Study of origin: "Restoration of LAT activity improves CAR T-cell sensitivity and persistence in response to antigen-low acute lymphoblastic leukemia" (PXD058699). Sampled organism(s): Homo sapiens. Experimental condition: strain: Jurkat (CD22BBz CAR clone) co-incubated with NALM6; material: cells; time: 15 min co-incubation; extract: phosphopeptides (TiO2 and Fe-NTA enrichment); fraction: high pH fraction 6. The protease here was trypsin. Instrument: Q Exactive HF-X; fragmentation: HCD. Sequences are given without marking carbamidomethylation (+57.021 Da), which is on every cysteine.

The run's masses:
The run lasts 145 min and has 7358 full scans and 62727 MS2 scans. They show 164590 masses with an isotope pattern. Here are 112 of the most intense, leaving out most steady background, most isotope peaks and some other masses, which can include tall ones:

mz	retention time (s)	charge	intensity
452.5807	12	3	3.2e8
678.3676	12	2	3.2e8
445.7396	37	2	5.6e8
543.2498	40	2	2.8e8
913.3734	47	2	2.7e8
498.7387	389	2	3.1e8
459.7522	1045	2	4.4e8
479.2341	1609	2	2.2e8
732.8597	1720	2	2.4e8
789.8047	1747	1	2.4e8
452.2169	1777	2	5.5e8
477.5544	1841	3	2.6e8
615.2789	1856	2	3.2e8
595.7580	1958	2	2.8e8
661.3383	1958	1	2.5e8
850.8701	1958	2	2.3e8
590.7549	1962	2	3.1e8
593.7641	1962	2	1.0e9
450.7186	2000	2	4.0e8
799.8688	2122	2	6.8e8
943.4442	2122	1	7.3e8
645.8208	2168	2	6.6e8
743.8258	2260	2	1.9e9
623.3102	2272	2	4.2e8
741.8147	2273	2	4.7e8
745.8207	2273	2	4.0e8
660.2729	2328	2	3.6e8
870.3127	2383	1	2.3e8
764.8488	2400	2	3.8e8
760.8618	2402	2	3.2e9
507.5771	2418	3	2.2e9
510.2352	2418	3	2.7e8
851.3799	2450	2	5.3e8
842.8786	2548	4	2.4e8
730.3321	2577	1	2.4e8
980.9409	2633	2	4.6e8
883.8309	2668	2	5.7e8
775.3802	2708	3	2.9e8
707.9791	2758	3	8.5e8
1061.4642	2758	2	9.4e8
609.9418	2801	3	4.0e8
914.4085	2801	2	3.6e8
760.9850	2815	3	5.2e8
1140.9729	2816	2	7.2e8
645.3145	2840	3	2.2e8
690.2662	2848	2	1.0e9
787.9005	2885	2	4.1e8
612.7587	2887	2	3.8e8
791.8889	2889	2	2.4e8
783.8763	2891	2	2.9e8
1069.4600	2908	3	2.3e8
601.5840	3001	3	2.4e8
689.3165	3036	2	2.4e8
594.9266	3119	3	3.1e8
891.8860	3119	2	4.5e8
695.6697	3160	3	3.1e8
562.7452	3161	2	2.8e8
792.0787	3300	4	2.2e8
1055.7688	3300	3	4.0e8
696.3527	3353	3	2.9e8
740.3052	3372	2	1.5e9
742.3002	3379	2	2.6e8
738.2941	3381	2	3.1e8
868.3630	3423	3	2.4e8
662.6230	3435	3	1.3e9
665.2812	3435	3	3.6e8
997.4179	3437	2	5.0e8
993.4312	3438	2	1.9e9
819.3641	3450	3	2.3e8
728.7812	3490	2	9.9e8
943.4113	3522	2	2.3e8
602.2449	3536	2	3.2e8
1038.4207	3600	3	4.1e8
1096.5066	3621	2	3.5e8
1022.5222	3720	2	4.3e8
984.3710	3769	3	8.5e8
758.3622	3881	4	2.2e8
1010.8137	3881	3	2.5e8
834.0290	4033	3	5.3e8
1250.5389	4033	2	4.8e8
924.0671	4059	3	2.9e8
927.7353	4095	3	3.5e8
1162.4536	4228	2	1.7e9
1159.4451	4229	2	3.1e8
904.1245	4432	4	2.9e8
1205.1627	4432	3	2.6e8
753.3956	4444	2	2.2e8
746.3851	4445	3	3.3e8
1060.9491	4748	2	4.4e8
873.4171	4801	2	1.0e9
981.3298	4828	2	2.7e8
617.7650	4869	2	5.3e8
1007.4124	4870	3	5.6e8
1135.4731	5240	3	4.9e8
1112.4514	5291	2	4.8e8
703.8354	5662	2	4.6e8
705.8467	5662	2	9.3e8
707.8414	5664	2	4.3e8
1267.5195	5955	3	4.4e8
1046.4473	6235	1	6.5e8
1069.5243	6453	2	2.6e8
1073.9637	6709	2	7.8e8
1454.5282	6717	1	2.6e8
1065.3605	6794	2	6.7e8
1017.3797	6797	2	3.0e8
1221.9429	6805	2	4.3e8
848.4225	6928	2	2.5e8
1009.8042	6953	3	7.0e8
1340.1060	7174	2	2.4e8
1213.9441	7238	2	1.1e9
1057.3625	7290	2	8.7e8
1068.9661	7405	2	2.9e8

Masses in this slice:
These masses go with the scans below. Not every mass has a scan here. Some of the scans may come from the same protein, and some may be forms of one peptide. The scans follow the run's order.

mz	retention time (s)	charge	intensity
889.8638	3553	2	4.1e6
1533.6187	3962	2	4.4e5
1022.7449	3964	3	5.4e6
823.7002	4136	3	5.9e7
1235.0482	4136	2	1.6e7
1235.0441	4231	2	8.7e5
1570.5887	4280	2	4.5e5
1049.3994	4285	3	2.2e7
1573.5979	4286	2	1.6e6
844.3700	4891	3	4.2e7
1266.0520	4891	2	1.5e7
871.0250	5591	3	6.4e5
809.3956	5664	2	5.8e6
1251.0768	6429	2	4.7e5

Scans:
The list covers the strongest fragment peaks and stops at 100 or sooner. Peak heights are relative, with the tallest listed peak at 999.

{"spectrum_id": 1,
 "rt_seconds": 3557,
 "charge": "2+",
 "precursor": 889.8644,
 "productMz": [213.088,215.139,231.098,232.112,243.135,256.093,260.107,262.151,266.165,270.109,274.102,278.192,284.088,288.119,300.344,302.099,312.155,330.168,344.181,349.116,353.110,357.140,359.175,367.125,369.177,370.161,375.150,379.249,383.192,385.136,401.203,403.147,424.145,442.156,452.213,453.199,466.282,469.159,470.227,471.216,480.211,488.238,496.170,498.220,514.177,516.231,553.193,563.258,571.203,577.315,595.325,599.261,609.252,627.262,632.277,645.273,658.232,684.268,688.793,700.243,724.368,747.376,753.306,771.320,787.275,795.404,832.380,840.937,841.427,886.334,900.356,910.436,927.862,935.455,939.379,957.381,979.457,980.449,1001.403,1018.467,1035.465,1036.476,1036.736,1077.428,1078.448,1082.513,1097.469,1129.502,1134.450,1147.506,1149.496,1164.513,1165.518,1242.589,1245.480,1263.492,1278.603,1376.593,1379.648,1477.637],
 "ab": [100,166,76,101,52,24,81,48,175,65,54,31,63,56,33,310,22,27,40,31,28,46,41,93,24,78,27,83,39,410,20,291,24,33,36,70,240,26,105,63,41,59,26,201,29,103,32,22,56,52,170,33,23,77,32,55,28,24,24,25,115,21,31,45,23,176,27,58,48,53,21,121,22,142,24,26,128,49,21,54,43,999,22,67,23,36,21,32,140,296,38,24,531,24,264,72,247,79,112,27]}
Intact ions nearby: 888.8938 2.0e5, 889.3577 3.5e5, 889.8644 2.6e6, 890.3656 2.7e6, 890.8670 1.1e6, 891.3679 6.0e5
Assigned peaks:
- y2+ +DK[Label:2H(4)], 266.165
- y3+ +L, 379.249
- y4+ +S, 466.282
- y5+ +E, 595.325
- y6+ +E, 724.368
- y7+ +A, 795.404
- y8+ +D, 910.436
- y9+ +S[Phospho], 1077.428
- y10+ +G, 1134.450
- y11+ +E, 1263.492
- y12++ +L, 688.793
- y13+ +T, 1477.637
- b3+ +DGE, 302.099
- b4+ +T, 403.147
- b5+ +L, 516.231
- b6+ +E, 645.273
- y5-H2O+, 577.315
- y9-H3PO4+, 979.457
- y10-H3PO4+, 1036.476
- y11-H3PO4+, 1165.518
- y11-H2O+, 1245.480
- y12-H3PO4+, 1278.603
- y13-H3PO4+, 1379.648
- b3-H2O+, 284.088
- b4-H2O+, 385.136
- b5-H2O+, 498.220
- b6-H2O+, 627.262
- b8-H3PO4+, 771.320
- b10-H3PO4+, 957.381
- a3+, 274.102
- a4+, 375.150
- a5+, 488.238
- int. ET-H2O, 213.088
- int. TL, 215.139
- int. ET, 231.098
- int. LE, 243.135
- int. GET-H2O, 270.109
- int. GET, 288.119
- int. ESL-H2O, 312.155
- int. ESL, 330.168
- int. ETL, 344.181
- int. GETL, 401.203
Assignment: DGETLEGS[Phospho]DAEESLDK[Label:2H(4)] - 99%

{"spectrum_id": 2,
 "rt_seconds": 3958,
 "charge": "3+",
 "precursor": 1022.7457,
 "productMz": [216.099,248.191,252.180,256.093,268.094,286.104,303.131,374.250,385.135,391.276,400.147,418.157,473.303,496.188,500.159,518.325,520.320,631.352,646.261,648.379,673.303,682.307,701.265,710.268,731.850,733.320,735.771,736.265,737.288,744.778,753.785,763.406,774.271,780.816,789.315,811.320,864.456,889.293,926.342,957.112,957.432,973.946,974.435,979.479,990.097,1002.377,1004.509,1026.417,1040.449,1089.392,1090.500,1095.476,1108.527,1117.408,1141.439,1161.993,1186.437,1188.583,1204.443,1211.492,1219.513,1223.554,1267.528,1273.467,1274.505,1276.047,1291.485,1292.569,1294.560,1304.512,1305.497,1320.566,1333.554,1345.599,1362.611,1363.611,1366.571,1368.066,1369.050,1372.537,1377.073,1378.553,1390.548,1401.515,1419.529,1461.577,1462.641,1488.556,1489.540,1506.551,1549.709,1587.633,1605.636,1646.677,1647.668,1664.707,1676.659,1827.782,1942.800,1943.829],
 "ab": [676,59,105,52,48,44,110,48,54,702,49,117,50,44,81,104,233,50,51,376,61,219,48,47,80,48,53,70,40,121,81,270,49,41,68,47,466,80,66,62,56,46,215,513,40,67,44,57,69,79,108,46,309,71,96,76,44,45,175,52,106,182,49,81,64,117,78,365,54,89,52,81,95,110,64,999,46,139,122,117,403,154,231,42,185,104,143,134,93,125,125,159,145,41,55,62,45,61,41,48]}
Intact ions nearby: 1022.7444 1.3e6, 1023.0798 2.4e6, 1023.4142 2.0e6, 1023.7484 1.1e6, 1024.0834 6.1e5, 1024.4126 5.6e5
Assigned peaks:
- y3+ +PLR[Label:13C(6)], 391.276
- y4+ +E, 520.320
- y5+ +Q, 648.379
- y6+ +D, 763.406
- y7+ +T, 864.456
- y8+ +D, 979.479
- y9+ +E, 1108.527
- y10+ +D, 1223.554
- y11+ +S[Phospho], 1390.548
- y12+ +A, 1461.577
- y14+ +SV, 1647.668
- b2+ +SQ, 216.099
- b3+ +S, 303.131
- b4+ +D, 418.157
- b6+ +LD, 646.261
- b9+ +DQH, 1026.417
- b10+ +D, 1141.439
- b11+ +Y, 1304.512
- b12+ +D, 1419.529
- b12++, 710.268
- b13+ +S, 1506.551
- b13++, 753.785
- b14+ +V, 1605.636
- b15+ +A, 1676.659
- y3-NH3+, 374.250
- y5-NH3+, 631.352
- y9-H2O+, 1090.500
- y11-H3PO4+, 1292.569
- y11-H2O+, 1372.537
- y12-H3PO4+, 1363.611
- y12-H3PO4++, 682.307
- y13-H3PO4++, 731.850
- y14-H3PO4+, 1549.709
- y16-H3PO4+, 1827.782
- y17-H3PO4+, 1942.800
- y18-H3PO4++, 1040.449
- y20-H3PO4++, 1161.993
- y21-H3PO4++, 1219.513
- y22-H3PO4++, 1276.047
- y23-H3PO4++, 1333.554
- y24-H3PO4++, 1377.073
- b3-NH3+, 286.104
- b4-H2O+, 400.147
- b12-H2O+, 1401.515
- b12-H2O++, 701.265
- b13-H2O+, 1488.556
- b13-NH3+, 1489.540
- b13-H2O++, 744.778
- b14-H2O+, 1587.633
- precursor-H3PO4+++, 990.097
Assignment: SQSDLDDQHDYDSVAS[Phospho]DEDTDQEPLR[Label:13C(6)] - 99%

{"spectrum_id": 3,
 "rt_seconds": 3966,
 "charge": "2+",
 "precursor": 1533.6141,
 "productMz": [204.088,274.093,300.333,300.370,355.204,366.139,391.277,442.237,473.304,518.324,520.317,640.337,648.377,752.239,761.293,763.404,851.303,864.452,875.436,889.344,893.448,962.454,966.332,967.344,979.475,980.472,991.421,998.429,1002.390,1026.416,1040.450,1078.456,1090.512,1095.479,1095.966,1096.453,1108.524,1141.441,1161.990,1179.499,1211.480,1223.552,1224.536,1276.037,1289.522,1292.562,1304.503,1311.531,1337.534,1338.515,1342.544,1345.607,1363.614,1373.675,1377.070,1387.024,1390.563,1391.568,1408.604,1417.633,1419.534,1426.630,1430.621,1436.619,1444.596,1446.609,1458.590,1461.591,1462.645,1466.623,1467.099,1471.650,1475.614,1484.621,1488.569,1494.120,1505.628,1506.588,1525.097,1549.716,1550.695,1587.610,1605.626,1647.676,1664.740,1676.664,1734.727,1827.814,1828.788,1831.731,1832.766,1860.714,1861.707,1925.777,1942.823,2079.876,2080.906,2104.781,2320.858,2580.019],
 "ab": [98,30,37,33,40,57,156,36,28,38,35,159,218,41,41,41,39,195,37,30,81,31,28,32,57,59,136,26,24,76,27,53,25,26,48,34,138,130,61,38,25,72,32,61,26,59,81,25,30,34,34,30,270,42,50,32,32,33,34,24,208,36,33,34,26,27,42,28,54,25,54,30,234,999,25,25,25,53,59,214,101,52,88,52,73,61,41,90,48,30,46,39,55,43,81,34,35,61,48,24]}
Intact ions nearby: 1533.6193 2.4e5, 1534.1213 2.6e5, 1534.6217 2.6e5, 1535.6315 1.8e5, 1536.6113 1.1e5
Same neutral mass as scan 2, in a different charge state and at about the same time. The peaks in common include scan 2's y6+, y7+, y8+, y9+, y10+, y11+, y12+ and y14+.
Assigned peaks:
- y3+ +PLR[Label:13C(6)], 391.277
- y4+ +E, 520.317
- y5+ +Q, 648.377
- y6+ +D, 763.404
- y7+ +T, 864.452
- y8+ +D, 979.475
- y9+ +E, 1108.524
- y10+ +D, 1223.552
- y11+ +S[Phospho], 1390.563
- y12+ +A, 1461.591
- y14+ +SV, 1647.676
- y16+ +YD, 1925.777
- b7+, 761.293
- b8+ +Q, 889.344
- b9+ +H, 1026.416
- b10+ +D, 1141.441
- b11+ +Y, 1304.503
- b12+ +D, 1419.534
- b13+ +S, 1506.588
- b14+ +V, 1605.626
- b15+ +A, 1676.664
- b24++, 1387.024
- y8-NH3+, 962.454
- y9-H2O+, 1090.512
- y11-H3PO4+, 1292.562
- y12-H3PO4+, 1363.614
- y14-H3PO4+, 1549.716
- y15-H3PO4+, 1664.740
- y16-H3PO4+, 1827.814
- y17-H3PO4+, 1942.823
- y18-H3PO4+, 2079.876
- y18-H3PO4++, 1040.450
- y20-H3PO4++, 1161.990
- y22-H3PO4++, 1276.037
- y24-H3PO4++, 1377.070
- b13-H2O+, 1488.569
- b14-H2O+, 1587.610
- b17-H3PO4+, 1860.714
- b19-H3PO4+, 2104.781
- b21-H3PO4+, 2320.858
- precursor-H3PO4++, 1484.621
- precursor-NH3++, 1525.097
- y8+ 13C, 980.472
- y11+ 13C, 1391.568
- b17-H3PO4+ 13C, 1861.707
Assignment: SQSDLDDQHDYDSVAS[Phospho]DEDTDQEPLR[Label:13C(6)] - 99%

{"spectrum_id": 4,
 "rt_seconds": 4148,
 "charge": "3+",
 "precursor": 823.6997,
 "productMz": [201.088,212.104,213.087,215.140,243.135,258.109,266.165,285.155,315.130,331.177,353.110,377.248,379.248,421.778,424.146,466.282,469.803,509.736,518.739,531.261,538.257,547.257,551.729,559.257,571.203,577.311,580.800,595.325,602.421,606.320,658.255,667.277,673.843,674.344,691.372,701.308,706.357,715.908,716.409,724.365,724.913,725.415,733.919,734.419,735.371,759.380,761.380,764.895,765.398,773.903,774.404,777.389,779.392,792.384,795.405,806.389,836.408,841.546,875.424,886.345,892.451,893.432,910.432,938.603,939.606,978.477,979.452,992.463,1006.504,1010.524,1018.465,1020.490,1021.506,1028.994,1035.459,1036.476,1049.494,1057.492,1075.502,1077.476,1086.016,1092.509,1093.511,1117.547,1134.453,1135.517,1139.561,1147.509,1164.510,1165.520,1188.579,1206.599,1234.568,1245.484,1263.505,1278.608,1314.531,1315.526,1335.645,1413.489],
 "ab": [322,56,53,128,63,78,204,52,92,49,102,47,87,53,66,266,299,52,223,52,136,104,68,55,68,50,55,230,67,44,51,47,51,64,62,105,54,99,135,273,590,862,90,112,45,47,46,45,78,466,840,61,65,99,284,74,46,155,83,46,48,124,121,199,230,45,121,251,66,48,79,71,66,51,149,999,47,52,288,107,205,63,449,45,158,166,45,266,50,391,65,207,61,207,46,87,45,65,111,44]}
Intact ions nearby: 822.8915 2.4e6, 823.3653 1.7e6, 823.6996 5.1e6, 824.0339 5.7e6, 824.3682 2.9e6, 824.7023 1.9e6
Against scan 1, the neutral mass is about 690.36 Da heavier. Shared peaks include scan 1's y3+, y4+, y5+, y6+, y7+, y8+, y10+ and y11+. Shifted by that mass: that scan's b3+ to 992.463 (b10+ here), b4+ to 1093.511 (b11+ here), b5+ to 1206.599 (b12+ here), b6+ to 1335.645 (b13+ here).
Assigned peaks:
- y2+ +DK[Label:2H(4)], 266.165
- y3+ +L, 379.248
- y4+ +S, 466.282
- y5+ +E, 595.325
- y6+ +E, 724.365
- y7+ +A, 795.405
- y8+ +D, 910.432
- y10+ +GS[Phospho], 1134.453
- y11+ +E, 1263.505
- b2+ +AE, 201.088
- b3+ +G, 258.109
- b4+ +G, 315.130
- b6+ +PF, 559.257
- b7+ +K[Label:2H(4)], 691.372
- b10+ +DGE, 992.463
- b11+ +T, 1093.511
- b11++, 547.257
- b12+ +L, 1206.599
- b13+ +E, 1335.645
- y5-H2O+, 577.311
- y6-H2O+, 706.357
- y7-H2O+, 777.389
- y9-H3PO4+, 979.452
- y10-H3PO4+, 1036.476
- y10-H3PO4++, 518.739
- y11-H3PO4+, 1165.520
- y11-H2O+, 1245.484
- y12-H3PO4+, 1278.608
- y19-H3PO4++, 1028.994
- y21-H3PO4++, 1086.016
- b7-NH3+, 674.344
- b11-H2O+, 1075.502
- b11-H2O++, 538.257
- b12-H2O+, 1188.579
- a6+, 531.261
- int. GGP, 212.104
- int. TL, 215.140
- int. LE, 243.135
- int. PFK[Label:2H(4)], 377.248
Assignment: AEGGPFK[Label:2H(4)]DGETLEGS[Phospho]DAEESLDK[Label:2H(4)] - 99%

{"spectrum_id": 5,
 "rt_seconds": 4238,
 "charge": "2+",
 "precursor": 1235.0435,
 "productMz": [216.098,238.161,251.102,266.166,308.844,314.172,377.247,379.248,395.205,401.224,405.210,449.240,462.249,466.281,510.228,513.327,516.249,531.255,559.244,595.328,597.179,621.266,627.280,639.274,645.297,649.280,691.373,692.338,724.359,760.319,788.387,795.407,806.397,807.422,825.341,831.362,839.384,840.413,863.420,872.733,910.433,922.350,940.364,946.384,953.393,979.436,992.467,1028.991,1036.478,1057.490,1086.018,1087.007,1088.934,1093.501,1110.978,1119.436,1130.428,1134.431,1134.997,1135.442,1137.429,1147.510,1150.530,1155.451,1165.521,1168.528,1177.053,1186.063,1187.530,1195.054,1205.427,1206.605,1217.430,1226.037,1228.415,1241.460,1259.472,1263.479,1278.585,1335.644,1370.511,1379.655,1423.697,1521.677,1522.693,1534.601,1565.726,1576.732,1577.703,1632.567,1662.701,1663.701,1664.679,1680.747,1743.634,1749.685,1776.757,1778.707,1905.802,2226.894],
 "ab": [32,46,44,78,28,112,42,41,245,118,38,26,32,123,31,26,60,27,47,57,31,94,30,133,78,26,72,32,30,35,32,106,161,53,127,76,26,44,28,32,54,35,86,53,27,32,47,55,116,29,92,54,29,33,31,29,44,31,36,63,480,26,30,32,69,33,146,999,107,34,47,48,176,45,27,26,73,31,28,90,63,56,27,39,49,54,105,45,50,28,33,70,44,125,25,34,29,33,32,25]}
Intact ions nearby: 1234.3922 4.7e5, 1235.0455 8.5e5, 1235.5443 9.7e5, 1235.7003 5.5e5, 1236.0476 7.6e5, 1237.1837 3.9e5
The same neutral mass as scan 4, at another charge. The peaks in common include scan 4's y3+, y4+, y5+, y6+, y7+, y8+, y10+ and y11+.
Assigned peaks:
- y2+ +DK[Label:2H(4)], 266.166
- y3+ +L, 379.248
- y4+ +S, 466.281
- y5+ +E, 595.328
- y6+ +E, 724.359
- y7+ +A, 795.407
- y8+ +D, 910.433
- y10+ +GS[Phospho], 1134.431
- y11+ +E, 1263.479
- y15+, 1663.701
- y16+ +D, 1778.707
- y21++, 1134.997
- b6+, 559.244
- b7+ +K[Label:2H(4)], 691.373
- b8+ +D, 806.397
- b9+ +G, 863.420
- b10+ +E, 992.467
- b11+ +T, 1093.501
- b12+ +L, 1206.605
- b13+ +E, 1335.644
- y9-H3PO4+, 979.436
- y10-H3PO4+, 1036.478
- y11-H3PO4+, 1165.521
- y12-H3PO4+, 1278.585
- y13-H3PO4+, 1379.655
- y15-H3PO4+, 1565.726
- y16-H3PO4+, 1680.747
- y19-H3PO4++, 1028.991
- y20-H3PO4++, 1057.490
- y21-H3PO4++, 1086.018
- y22-H3PO4++, 1150.530
- b8-H2O+, 788.387
- b16-H3PO4+, 1576.732
- b18-H3PO4+, 1776.757
- b19-H3PO4+, 1905.802
- b22-H3PO4++, 1110.978
- a6+, 531.255
- precursor-H3PO4++, 1186.063
- precursor-H2O++, 1226.037
- int. PFK[Label:2H(4)], 377.247
Assignment: AEGGPFK[Label:2H(4)]DGETLEGS[Phospho]DAEESLDK[Label:2H(4)] - 99%

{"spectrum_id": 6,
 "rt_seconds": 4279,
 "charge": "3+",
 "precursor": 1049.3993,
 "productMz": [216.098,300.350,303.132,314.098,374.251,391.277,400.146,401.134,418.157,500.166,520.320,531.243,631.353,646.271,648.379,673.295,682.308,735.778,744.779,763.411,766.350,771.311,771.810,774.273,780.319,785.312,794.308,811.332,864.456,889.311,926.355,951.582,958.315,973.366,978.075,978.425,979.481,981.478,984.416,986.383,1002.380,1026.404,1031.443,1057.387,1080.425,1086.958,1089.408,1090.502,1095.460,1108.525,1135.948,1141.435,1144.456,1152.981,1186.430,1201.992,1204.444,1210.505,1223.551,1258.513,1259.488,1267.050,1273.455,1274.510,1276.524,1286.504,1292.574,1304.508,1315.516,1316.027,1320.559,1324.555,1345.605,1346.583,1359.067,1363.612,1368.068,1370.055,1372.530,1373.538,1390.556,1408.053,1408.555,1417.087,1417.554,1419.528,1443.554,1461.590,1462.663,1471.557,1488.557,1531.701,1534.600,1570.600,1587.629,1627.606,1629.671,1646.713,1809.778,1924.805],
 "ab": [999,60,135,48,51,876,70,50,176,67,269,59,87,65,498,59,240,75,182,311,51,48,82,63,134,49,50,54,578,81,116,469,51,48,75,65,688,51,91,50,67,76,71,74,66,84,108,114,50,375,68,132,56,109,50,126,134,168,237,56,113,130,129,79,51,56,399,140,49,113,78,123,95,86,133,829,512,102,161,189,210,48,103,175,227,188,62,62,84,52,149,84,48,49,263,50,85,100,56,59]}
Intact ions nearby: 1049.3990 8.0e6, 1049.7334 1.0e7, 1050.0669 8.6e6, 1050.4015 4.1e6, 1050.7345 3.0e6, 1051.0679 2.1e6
Compared with scan 2, this peptide measures about 79.96 Da heavier. Shared peaks include scan 2's y5+, y6+, y7+, y8+, y9+, y10+, y11+ and y12+.
Assigned peaks:
- y3+ +PLR[Label:13C(6)], 391.277
- y4+ +E, 520.320
- y5+ +Q, 648.379
- y6+ +D, 763.411
- y7+ +T, 864.456
- y8+ +D, 979.481
- y9+ +E, 1108.525
- y10+ +D, 1223.551
- y11+ +S[Phospho], 1390.556
- y12+ +A, 1461.590
- b2+ +SQ, 216.098
- b3+ +S, 303.132
- b4+ +D, 418.157
- b5+ +L, 531.243
- b6+ +D, 646.271
- b9+ +DQH, 1026.404
- b10+ +D, 1141.435
- b11+ +Y, 1304.508
- b12+ +D, 1419.528
- y3-NH3+, 374.251
- y5-NH3+, 631.353
- y9-H2O+, 1090.502
- y11-H3PO4+, 1292.574
- y11-H2O+, 1372.530
- y11-NH3+, 1373.538
- y12-H3PO4+, 1363.612
- y12-H3PO4++, 682.308
- y13-H3PO4+, 1462.663
- y14-H3PO4+, 1629.671
- y18-H3PO4++, 1080.425
- y19-H3PO4++, 1144.456
- y21-H3PO4++, 1259.488
- y22-H3PO4++, 1316.027
- b4-H2O+, 400.146
- b4-NH3+, 401.134
- b11-H2O+, 1286.504
- b13-H3PO4+, 1488.557
- b13-H3PO4++, 744.779
- b14-H3PO4+, 1587.629
- b14-H3PO4++, 794.308
Assignment: SQSDLDDQHDYDS[Phospho]VAS[Phospho]DEDTDQEPLR[Label:13C(6)] - 99%

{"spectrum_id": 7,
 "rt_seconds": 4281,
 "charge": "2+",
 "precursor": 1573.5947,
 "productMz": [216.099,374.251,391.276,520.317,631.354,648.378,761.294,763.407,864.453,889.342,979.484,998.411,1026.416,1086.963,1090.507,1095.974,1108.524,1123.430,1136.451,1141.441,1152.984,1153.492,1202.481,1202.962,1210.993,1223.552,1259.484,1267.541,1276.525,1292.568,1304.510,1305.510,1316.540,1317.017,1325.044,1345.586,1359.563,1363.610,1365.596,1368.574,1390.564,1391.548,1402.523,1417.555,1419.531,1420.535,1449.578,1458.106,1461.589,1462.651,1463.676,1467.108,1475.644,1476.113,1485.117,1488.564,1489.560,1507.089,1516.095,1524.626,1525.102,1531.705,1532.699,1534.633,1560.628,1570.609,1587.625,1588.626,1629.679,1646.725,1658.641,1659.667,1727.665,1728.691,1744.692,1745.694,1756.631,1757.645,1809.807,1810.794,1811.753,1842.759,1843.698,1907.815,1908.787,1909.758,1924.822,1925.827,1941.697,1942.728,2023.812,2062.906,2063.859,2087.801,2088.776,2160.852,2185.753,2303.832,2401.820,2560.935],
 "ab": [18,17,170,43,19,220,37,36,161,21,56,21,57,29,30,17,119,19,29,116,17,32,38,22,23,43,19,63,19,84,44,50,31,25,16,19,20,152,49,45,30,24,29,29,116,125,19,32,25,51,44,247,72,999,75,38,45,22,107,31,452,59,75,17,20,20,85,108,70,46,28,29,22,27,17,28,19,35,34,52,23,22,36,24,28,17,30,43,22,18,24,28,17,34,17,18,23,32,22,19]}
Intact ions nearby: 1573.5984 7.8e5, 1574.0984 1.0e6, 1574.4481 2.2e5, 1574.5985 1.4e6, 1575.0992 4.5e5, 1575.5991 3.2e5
The same neutral mass as scan 6, in a different charge state and at about the same time. The peaks in common include scan 6's y5+, y6+, y7+, y8+, y9+, y10+, y11+ and y12+.
Assigned peaks:
- y3+ +PLR[Label:13C(6)], 391.276
- y4+ +E, 520.317
- y5+ +Q, 648.378
- y6+ +D, 763.407
- y7+ +T, 864.453
- y8+ +D, 979.484
- y9+ +E, 1108.524
- y10+ +D, 1223.552
- y11+ +S[Phospho], 1390.564
- y12+ +A, 1461.589
- y14+ +S[Phospho]V, 1727.665
- b2+ +SQ, 216.099
- b7+, 761.294
- b9+ +QH, 1026.416
- b10+ +D, 1141.441
- b11+ +Y, 1304.510
- b12+ +D, 1419.531
- b15+ +S[Phospho]VA, 1756.631
- y3-NH3+, 374.251
- y5-NH3+, 631.354
- y9-H2O+, 1090.507
- y11-H3PO4+, 1292.568
- y12-H3PO4+, 1363.610
- y14-H3PO4+, 1629.679
- y15-H3PO4+, 1744.692
- y21-H3PO4++, 1259.484
- b10-H2O+, 1123.430
- b13-H3PO4+, 1488.564
- b14-H3PO4+, 1587.625
- b11+ 13C, 1305.510
- b12+ 13C, 1420.535
- b13-H3PO4+ 13C, 1489.560
- b14-H3PO4+ 13C, 1588.626
- y15-H3PO4+ 13C, 1745.694
- b15+ 13C, 1757.645
Assignment: SQSDLDDQHDYDS[Phospho]VAS[Phospho]DEDTDQEPLR[Label:13C(6)] - 99%

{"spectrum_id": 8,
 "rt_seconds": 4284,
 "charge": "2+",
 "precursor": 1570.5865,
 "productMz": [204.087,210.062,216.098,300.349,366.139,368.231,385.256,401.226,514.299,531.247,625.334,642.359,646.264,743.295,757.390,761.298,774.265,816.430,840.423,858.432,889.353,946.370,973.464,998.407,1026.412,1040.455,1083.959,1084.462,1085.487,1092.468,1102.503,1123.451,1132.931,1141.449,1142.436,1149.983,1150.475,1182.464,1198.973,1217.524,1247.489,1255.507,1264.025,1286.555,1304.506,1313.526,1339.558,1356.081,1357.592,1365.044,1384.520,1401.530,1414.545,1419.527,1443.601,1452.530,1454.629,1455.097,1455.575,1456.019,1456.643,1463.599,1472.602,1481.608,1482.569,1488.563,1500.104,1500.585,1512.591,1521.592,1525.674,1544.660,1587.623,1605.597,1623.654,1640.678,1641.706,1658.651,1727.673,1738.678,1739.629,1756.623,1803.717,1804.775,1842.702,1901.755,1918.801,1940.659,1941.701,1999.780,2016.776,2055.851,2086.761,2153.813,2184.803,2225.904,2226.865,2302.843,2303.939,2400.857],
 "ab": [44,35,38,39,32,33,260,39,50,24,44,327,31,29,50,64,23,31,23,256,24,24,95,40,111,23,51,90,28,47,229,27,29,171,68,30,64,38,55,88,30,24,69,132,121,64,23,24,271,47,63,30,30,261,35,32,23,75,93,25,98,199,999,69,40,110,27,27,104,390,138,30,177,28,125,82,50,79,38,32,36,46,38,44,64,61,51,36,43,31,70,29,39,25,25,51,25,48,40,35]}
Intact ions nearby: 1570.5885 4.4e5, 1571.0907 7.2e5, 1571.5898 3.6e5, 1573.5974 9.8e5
Compared with scan 7, the neutral mass is about 6.02 Da lighter. Recurring here: scan 7's b2+, b7+, b9+, b10+, b11+, b12+ and b15+. Shifted by that mass: scan 7's y3+ to 385.256, y4+ to 514.299, y5+ to 642.359, y6+ to 757.390, y7+ to 858.432.
Assigned peaks:
- y3+ +PLR, 385.256
- y4+ +E, 514.299
- y5+ +Q, 642.359
- y6+ +D, 757.390
- y7+ +T, 858.432
- y8+ +D, 973.464
- y9+ +E, 1102.503
- y10+ +D, 1217.524
- y11+ +S[Phospho], 1384.520
- y12+ +A, 1455.575
- b2+ +SQ, 216.098
- b5+ +SDL, 531.247
- b6+ +D, 646.264
- b7+ +D, 761.298
- b8+ +Q, 889.353
- b9+ +H, 1026.412
- b10+ +D, 1141.449
- b11+ +Y, 1304.506
- b12+ +D, 1419.527
- b15+ +S[Phospho]VA, 1756.623
- y3-NH3+, 368.231
- y5-NH3+, 625.334
- y7-H2O+, 840.423
- y9-NH3+, 1085.487
- y11-H3PO4+, 1286.555
- y12-H3PO4+, 1357.592
- y13-H3PO4+, 1456.643
- y14-H3PO4+, 1623.654
- y15-H3PO4+, 1738.678
- y16-H3PO4+, 1901.755
- y17-H3PO4+, 2016.776
- y18-H3PO4+, 2153.813
- y20-H3PO4++, 1198.973
- b7-H2O+, 743.295
- b10-H2O+, 1123.451
- b12-H2O+, 1401.530
- b13-H3PO4+, 1488.563
- b14-H3PO4+, 1587.623
- b15-H3PO4+, 1658.651
- b15-NH3+, 1739.629
- b17-H3PO4+, 1940.659
- b21-H3PO4+, 2400.857
- precursor-H3PO4++, 1521.592
Assignment: SQSDLDDQHDYDS[Phospho]VAS[Phospho]DEDTDQEPLR - 99%

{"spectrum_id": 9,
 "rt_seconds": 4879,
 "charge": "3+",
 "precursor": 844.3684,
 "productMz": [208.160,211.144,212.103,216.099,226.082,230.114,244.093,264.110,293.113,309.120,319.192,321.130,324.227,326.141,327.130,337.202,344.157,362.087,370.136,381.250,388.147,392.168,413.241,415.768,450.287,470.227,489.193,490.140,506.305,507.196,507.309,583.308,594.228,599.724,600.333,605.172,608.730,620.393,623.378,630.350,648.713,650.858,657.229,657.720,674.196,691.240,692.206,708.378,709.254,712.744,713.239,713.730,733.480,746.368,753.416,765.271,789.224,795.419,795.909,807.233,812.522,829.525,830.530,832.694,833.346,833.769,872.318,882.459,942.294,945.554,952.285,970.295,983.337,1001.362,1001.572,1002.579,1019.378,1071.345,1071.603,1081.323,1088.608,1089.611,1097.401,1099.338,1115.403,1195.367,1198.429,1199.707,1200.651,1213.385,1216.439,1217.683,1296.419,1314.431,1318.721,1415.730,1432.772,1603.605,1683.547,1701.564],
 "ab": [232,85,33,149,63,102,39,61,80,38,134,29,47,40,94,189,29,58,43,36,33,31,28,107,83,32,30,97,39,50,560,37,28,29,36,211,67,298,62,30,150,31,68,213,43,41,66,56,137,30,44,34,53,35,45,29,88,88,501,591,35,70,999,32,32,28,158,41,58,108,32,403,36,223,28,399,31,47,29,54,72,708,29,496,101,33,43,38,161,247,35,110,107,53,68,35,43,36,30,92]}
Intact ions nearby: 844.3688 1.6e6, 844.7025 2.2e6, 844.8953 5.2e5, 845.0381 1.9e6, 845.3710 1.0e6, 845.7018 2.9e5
Assigned peaks:
- y2+ +GK[Label:2H(4)], 208.160
- y3+ +E, 337.202
- y4+ +L, 450.287
- y5+ +G, 507.309
- y6+ +L, 620.393
- y7+ +L, 733.480
- y8+ +P, 830.530
- y8++, 415.768
- y9+ +D, 945.554
- y10+ +G, 1002.579
- y11+ +S, 1089.611
- y13+ +TQ, 1318.721
- y14+ +N, 1432.772
- b3+ +HGS[Phospho], 362.087
- b6+ +GAD, 605.172
- b7+ +S, 692.206
- b8+ +D, 807.233
- b9+ +Y, 970.295
- b10+ +E, 1099.338
- b11+ +N, 1213.385
- b12+ +T, 1314.431
- b12++, 657.720
- b14++ +QS, 765.271
- b16+ +GD, 1701.564
- y3-H2O+, 319.192
- y8-H2O+, 812.522
- y11-H2O+, 1071.603
- y12-NH3+, 1200.651
- y12-H2O++, 600.333
- y13-H2O++, 650.858
- y14-NH3+, 1415.730
- y14-NH3++, 708.378
- b3-H3PO4+, 264.110
- b4-H3PO4+, 321.130
- b5-H3PO4+, 392.168
- b6-H3PO4+, 507.196
- b7-H3PO4+, 594.228
- b7-H2O+, 674.196
- b8-H3PO4+, 709.254
- b8-H2O+, 789.224
- b9-H3PO4+, 872.318
- b9-H2O+, 952.285
- b10-H3PO4+, 1001.362
- b10-H2O+, 1081.323
- b11-H3PO4+, 1115.403
- b11-H2O+, 1195.367
- b12-H2O+, 1296.419
- b12-H3PO4++, 608.730
- b12-H2O++, 648.713
- b13-H2O++, 712.744
- b13-NH3++, 713.239
- b16-H3PO4+, 1603.605
- b16-H2O+, 1683.547
- a10+, 1071.345
- int. PL, 211.144
- int. TQ-H2O, 212.103
- int. NT, 216.099
- int. EN-H2O, 226.082
- int. TQ, 230.114
- int. EN, 244.093
- int. YE, 293.113
- int. PLL, 324.227
- int. NTQ, 344.157
- int. PLLG, 381.250
- int. QSGD, 388.147
- int. LGLE, 413.241
- int. PLLGLE, 623.378
Assignment: HGS[Phospho]GADSDYENTQSGDPLLGLEGK[Label:2H(4)] - 99%

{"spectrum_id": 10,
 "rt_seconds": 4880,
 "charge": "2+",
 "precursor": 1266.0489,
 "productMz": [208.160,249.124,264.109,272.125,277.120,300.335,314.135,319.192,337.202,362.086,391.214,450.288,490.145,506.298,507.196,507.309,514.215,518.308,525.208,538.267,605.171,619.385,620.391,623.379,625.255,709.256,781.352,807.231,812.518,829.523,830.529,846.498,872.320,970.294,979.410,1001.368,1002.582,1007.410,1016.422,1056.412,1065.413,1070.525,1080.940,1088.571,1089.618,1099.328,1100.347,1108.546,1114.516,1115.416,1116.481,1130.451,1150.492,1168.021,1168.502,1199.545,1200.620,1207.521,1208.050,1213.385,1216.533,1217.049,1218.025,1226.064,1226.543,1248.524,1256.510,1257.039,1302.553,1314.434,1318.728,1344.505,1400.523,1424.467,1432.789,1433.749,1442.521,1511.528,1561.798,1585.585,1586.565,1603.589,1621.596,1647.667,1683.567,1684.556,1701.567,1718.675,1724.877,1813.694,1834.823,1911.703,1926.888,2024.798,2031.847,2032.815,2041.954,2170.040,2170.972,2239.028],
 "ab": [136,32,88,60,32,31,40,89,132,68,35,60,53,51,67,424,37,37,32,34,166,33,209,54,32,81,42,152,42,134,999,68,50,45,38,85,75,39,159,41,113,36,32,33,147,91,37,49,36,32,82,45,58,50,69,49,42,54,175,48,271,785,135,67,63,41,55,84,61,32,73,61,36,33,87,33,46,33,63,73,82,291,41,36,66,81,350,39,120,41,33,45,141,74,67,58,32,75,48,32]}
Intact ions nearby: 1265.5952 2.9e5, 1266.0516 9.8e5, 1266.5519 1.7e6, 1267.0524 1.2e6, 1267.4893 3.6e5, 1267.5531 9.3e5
Same neutral mass as scan 9, at another charge and at about the same time. Recurring here: that scan's y3+, y4+, y5+, y6+, y8+, y10+, y11+ and y13+.
Assigned peaks:
- y2+ +GK[Label:2H(4)], 208.160
- y3+ +E, 337.202
- y4+ +L, 450.288
- y5+ +G, 507.309
- y6+ +L, 620.391
- y8+ +PL, 830.529
- y10+ +GD, 1002.582
- y11+ +S, 1089.618
- y13+ +TQ, 1318.728
- y15+ +EN, 1561.798
- y16+ +Y, 1724.877
- y19+ +DSD, 2041.954
- y21+ +GA, 2170.040
- b3+ +HGS[Phospho], 362.086
- b5+ +GA, 490.145
- b6+ +D, 605.171
- b8+ +SD, 807.231
- b9+ +Y, 970.294
- b10+ +E, 1099.328
- b11+ +N, 1213.385
- b12+ +T, 1314.434
- b15+ +QSG, 1586.565
- b16+ +D, 1701.567
- b18+ +PL, 1911.703
- b19+ +L, 2024.798
- y3-H2O+, 319.192
- y8-H2O+, 812.518
- y22-H3PO4+, 2239.028
- b3-H3PO4+, 264.109
- b6-H3PO4+, 507.196
- b8-H3PO4+, 709.256
- b9-H3PO4+, 872.320
- b10-H3PO4+, 1001.368
- b11-H3PO4+, 1115.416
- b13-H3PO4+, 1344.505
- b13-H2O+, 1424.467
- b14-H2O+, 1511.528
- b16-H3PO4+, 1603.589
- b16-H2O+, 1683.567
- b16-NH3+, 1684.556
- precursor-H3PO4++, 1217.049
- precursor-H2O++, 1257.039
- int. PLLGLE, 623.379
Assignment: HGS[Phospho]GADSDYENTQSGDPLLGLEGK[Label:2H(4)] - 99%

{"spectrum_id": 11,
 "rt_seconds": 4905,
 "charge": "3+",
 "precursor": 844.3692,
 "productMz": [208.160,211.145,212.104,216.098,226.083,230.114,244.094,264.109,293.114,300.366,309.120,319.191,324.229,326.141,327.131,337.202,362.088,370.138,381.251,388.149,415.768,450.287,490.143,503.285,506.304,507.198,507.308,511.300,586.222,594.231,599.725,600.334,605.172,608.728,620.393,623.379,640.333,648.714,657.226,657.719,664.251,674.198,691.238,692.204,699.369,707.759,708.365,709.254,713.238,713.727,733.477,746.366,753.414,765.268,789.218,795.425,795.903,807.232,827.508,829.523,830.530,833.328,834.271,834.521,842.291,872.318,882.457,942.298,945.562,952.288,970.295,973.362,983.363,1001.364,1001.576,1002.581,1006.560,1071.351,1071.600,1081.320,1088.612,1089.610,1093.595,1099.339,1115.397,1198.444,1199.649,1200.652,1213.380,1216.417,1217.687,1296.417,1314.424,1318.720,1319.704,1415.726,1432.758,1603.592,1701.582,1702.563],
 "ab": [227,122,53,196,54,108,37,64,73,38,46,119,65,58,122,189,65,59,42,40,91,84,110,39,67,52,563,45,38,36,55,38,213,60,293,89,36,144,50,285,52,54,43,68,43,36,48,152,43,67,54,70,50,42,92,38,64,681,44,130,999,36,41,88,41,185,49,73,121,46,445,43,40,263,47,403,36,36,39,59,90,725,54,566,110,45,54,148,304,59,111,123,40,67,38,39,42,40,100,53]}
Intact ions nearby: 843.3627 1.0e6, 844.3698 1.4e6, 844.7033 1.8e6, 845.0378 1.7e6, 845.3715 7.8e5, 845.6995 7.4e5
Same precursor as scan 9 and at about the same time. Recurring here: scan 9's y7+, y8+, y8++, y9+, y10+, y11+, y13+ and y14+.
Assigned peaks:
- y2+ +GK[Label:2H(4)], 208.160
- y3+ +E, 337.202
- y4+ +L, 450.287
- y5+ +G, 507.308
- y6+ +L, 620.393
- y7+ +L, 733.477
- y8+ +P, 830.530
- y8++, 415.768
- y9+ +D, 945.562
- y10+ +G, 1002.581
- y11+ +S, 1089.610
- y13+ +TQ, 1318.720
- y14+ +N, 1432.758
- b3+ +HGS[Phospho], 362.088
- b5+ +GA, 490.143
- b6+ +D, 605.172
- b7+ +S, 692.204
- b8+ +D, 807.232
- b9+ +Y, 970.295
- b10+ +E, 1099.339
- b11+ +N, 1213.380
- b12+ +T, 1314.424
- b12++, 657.719
- b14++ +QS, 765.268
- b16+ +GD, 1701.582
- y3-H2O+, 319.191
- y11-H2O+, 1071.600
- y12-H2O+, 1199.649
- y12-NH3+, 1200.652
- y12-H2O++, 600.334
- y14-NH3+, 1415.726
- y14-NH3++, 708.365
- b3-H3PO4+, 264.109
- b6-H3PO4+, 507.198
- b7-H3PO4+, 594.231
- b7-H2O+, 674.198
- b8-H3PO4+, 709.254
- b8-H2O+, 789.218
- b9-H3PO4+, 872.318
- b9-H2O+, 952.288
- b10-H3PO4+, 1001.364
- b10-H2O+, 1081.320
- b11-H3PO4+, 1115.397
- b12-H2O+, 1296.417
- b12-H3PO4++, 608.728
- b12-H2O++, 648.714
- b13-NH3++, 713.238
- b16-H3PO4+, 1603.592
- b16-H2O++, 842.291
- a9+, 942.298
- int. PL, 211.145
- int. TQ-H2O, 212.104
- int. NT, 216.098
- int. EN-H2O, 226.083
- int. TQ, 230.114
- int. EN, 244.094
- int. YE, 293.114
- int. PLL, 324.229
- int. PLLG, 381.251
- int. QSGD, 388.149
- int. PLLGLE, 623.379
Assignment: HGS[Phospho]GADSDYENTQSGDPLLGLEGK[Label:2H(4)] - 99%

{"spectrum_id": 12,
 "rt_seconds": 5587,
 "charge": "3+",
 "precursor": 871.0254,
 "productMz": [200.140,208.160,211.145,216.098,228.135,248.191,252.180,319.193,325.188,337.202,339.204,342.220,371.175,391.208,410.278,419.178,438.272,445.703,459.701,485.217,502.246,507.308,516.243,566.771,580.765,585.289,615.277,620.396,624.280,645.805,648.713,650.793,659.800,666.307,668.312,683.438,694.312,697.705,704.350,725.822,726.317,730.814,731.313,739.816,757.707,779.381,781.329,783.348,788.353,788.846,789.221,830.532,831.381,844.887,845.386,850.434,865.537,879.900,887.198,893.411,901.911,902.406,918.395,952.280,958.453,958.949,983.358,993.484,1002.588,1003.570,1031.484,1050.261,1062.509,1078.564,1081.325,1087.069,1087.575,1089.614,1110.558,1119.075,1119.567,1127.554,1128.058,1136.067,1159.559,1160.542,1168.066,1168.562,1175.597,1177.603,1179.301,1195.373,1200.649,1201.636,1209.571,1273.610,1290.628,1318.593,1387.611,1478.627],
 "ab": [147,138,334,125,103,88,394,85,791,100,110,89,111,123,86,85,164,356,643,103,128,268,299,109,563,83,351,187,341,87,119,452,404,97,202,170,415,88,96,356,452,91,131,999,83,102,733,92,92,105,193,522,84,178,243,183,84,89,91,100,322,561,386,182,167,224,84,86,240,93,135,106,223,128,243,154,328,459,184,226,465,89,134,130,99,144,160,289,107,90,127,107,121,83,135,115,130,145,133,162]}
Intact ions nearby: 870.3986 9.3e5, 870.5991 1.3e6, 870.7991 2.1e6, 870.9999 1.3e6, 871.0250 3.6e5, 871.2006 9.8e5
Compared with scan 11, this peptide measures about 79.97 Da heavier. Shared peaks include that scan's y2+, y3+, y5+, y6+, y8+, y10+ and y11+. Shifted by that mass, divided by the ion's charge: that scan's b8+ to 887.198, b9+ to 1050.261, b10+ to 1179.301, b12++ to 697.705.
Assigned peaks:
- y2+ +GK[Label:2H(4)], 208.160
- y3+ +E, 337.202
- y5+ +GL, 507.308
- y6+ +L, 620.396
- y8+ +PL, 830.532
- y10+ +GD, 1002.588
- y11+ +S, 1089.614
- b8+, 887.198
- b9+ +Y, 1050.261
- b10+ +E, 1179.301
- b12++ +NT, 697.705
- y3-H2O+, 319.193
- y12-NH3+, 1200.649
- b8-H3PO4+, 789.221
- b9-H3PO4+, 952.280
- b10-H3PO4+, 1081.325
- b11-H3PO4+, 1195.373
- b12-H3PO4++, 648.713
Assignment: HGS[Phospho]GADS[Phospho]DYENTQSGDPLLGLEGK[Label:2H(4)] - 98%

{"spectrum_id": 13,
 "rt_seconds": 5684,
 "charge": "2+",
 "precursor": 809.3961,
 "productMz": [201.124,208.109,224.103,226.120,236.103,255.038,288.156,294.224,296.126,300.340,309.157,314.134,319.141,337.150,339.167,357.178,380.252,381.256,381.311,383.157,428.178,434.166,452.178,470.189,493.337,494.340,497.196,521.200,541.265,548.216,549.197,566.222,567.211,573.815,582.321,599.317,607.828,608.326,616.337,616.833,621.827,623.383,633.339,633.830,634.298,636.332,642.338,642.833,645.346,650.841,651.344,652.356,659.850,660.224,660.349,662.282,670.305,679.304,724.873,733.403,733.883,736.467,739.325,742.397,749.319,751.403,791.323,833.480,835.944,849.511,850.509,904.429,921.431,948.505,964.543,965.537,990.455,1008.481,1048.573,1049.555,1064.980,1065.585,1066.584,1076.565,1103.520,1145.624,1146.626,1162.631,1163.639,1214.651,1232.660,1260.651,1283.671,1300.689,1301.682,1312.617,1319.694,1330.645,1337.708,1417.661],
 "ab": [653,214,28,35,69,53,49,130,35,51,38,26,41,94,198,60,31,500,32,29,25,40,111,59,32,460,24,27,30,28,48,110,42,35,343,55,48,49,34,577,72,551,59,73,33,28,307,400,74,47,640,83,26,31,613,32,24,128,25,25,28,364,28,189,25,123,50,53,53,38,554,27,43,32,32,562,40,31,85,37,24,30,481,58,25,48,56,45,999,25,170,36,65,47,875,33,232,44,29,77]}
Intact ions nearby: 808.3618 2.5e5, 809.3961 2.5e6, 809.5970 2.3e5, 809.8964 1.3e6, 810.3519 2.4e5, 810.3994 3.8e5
Assigned peaks:
- y2+ +LR[Label:13C(6)], 294.224
- y3+ +S, 381.256
- y4+ +L, 494.340
- y5+ +E, 623.383
- y6+ +L, 736.467
- y7+ +N, 850.509
- y8+ +D, 965.537
- y9+ +T, 1066.584
- y10+ +P, 1163.639
- y10++, 582.321
- y11+ +S[Phospho], 1330.645
- y12+ +S, 1417.661
- b2+ +SL, 201.124
- b3+ +S, 288.156
- y7-NH3+, 833.480
- y8-NH3+, 948.505
- y9-H2O+, 1048.573
- y9-NH3+, 1049.555
- y10-H2O+, 1145.624
- y10-NH3++, 573.815
- y11-H3PO4+, 1232.660
- y11-H2O+, 1312.617
- y11-H3PO4++, 616.833
- y12-H3PO4+, 1319.694
- y12-H3PO4++, 660.349
- b4-H3PO4+, 357.178
- b7-H3PO4+, 670.305
- int. SS[Phospho], 255.038
- int. PTD-H2O, 296.126
- int. PTD, 314.134
- int. PTDN, 428.178
- int. PTDNL, 541.265
- y10-H2O+ 13C, 1146.626
Assignment: SLSS[Phospho]PTDNLELSLR[Label:13C(6)] - 99%

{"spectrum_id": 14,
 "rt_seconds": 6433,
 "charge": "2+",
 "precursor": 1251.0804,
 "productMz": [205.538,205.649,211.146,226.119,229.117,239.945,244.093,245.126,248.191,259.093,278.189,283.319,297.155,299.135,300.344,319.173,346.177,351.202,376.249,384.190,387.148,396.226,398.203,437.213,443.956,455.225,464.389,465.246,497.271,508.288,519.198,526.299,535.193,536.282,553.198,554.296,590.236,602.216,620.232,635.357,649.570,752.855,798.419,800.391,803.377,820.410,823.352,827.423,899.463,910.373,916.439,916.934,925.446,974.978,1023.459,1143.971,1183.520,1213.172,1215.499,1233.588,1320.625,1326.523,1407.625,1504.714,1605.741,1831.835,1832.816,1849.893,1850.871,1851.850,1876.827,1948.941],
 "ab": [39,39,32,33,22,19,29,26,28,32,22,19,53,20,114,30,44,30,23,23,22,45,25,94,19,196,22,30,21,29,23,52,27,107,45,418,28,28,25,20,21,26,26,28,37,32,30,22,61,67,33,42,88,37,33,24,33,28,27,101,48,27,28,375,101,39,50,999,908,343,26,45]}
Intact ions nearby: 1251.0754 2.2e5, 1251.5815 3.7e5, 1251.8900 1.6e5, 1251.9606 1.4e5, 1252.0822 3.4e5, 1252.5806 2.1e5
Assigned peaks:
- y3+ +GSR, 319.173
- y7+, 823.352
- y8+ +S, 910.373
- y9+ +L, 1023.459
- y11+ +PL, 1233.588
- y12+ +S, 1320.625
- y14+ +PS, 1504.714
- y14++, 752.855
- y15+ +T, 1605.741
- y15++, 803.377
- y17+ +PF, 1849.893
- y17++, 925.446
- y18+ +V, 1948.941
- y18++, 974.978
- b6+, 553.198
- y2-NH3+, 245.126
- y17-H2O+, 1831.835
- y17-NH3+, 1832.816
- y17-H2O++, 916.439
- y17-NH3++, 916.934
- b3-H3PO4+, 226.119
- b4-H3PO4+, 297.155
- b5-H3PO4+, 384.190
- b6-H3PO4+, 455.225
- b6-H2O+, 535.193
- b7-H3PO4+, 554.296
- b9-H3PO4+, 798.419
- b10-H3PO4+, 899.463
- int. PL, 211.146
- int. PFT, 346.177
Assignment: GVS[Phospho]ASAVPFTPSSPLLSCSQEGSR - 50% or GVSAS[Phospho]AVPFTPSSPLLSCSQEGSR - 45%

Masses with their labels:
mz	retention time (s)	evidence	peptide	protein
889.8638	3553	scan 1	DGETLEGS[Phospho]DAEESLDK[Label:2H(4)]	CHD7
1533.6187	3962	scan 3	SQSDLDDQHDYDSVAS[Phospho]DEDTDQEPLR[Label:13C(6)]	GIT1
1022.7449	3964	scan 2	SQSDLDDQHDYDSVAS[Phospho]DEDTDQEPLR[Label:13C(6)]	GIT1
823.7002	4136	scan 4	AEGGPFK[Label:2H(4)]DGETLEGS[Phospho]DAEESLDK[Label:2H(4)]	CHD7
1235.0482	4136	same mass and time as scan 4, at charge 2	AEGGPFK[Label:2H(4)]DGETLEGS[Phospho]DAEESLDK[Label:2H(4)]	CHD7
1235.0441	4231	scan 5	AEGGPFK[Label:2H(4)]DGETLEGS[Phospho]DAEESLDK[Label:2H(4)]	CHD7
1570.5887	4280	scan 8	SQSDLDDQHDYDS[Phospho]VAS[Phospho]DEDTDQEPLR	GIT1
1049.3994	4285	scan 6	SQSDLDDQHDYDS[Phospho]VAS[Phospho]DEDTDQEPLR[Label:13C(6)]	GIT1
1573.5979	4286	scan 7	SQSDLDDQHDYDS[Phospho]VAS[Phospho]DEDTDQEPLR[Label:13C(6)]	GIT1
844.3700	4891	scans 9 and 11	HGS[Phospho]GADSDYENTQSGDPLLGLEGK[Label:2H(4)]	GIT1
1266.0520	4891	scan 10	HGS[Phospho]GADSDYENTQSGDPLLGLEGK[Label:2H(4)]	GIT1
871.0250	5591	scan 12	HGS[Phospho]GADS[Phospho]DYENTQSGDPLLGLEGK[Label:2H(4)]	GIT1
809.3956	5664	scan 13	SLSS[Phospho]PTDNLELSLR[Label:13C(6)]	GIT1
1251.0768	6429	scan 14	GVS[Phospho]ASAVPFTPSSPLLSCSQEGSR (site uncertain)	GIT1

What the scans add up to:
- Scans 1, 4 and 5: 2 peptides of Chromodomain-helicase-DNA-binding protein 7 (CHD7, Q9P2D1). These scans cover residues 2942-2964 of its 2997 residues.
- Scans 2, 3, 6, 7, 8, 9, 10, 11, 12, 13 and 14: 4 peptides of ARF GTPase-activating protein GIT1 (GIT1, Q9Y2X7). These scans cover residues 359-398, 559-582 and 590-613 of its 761 residues.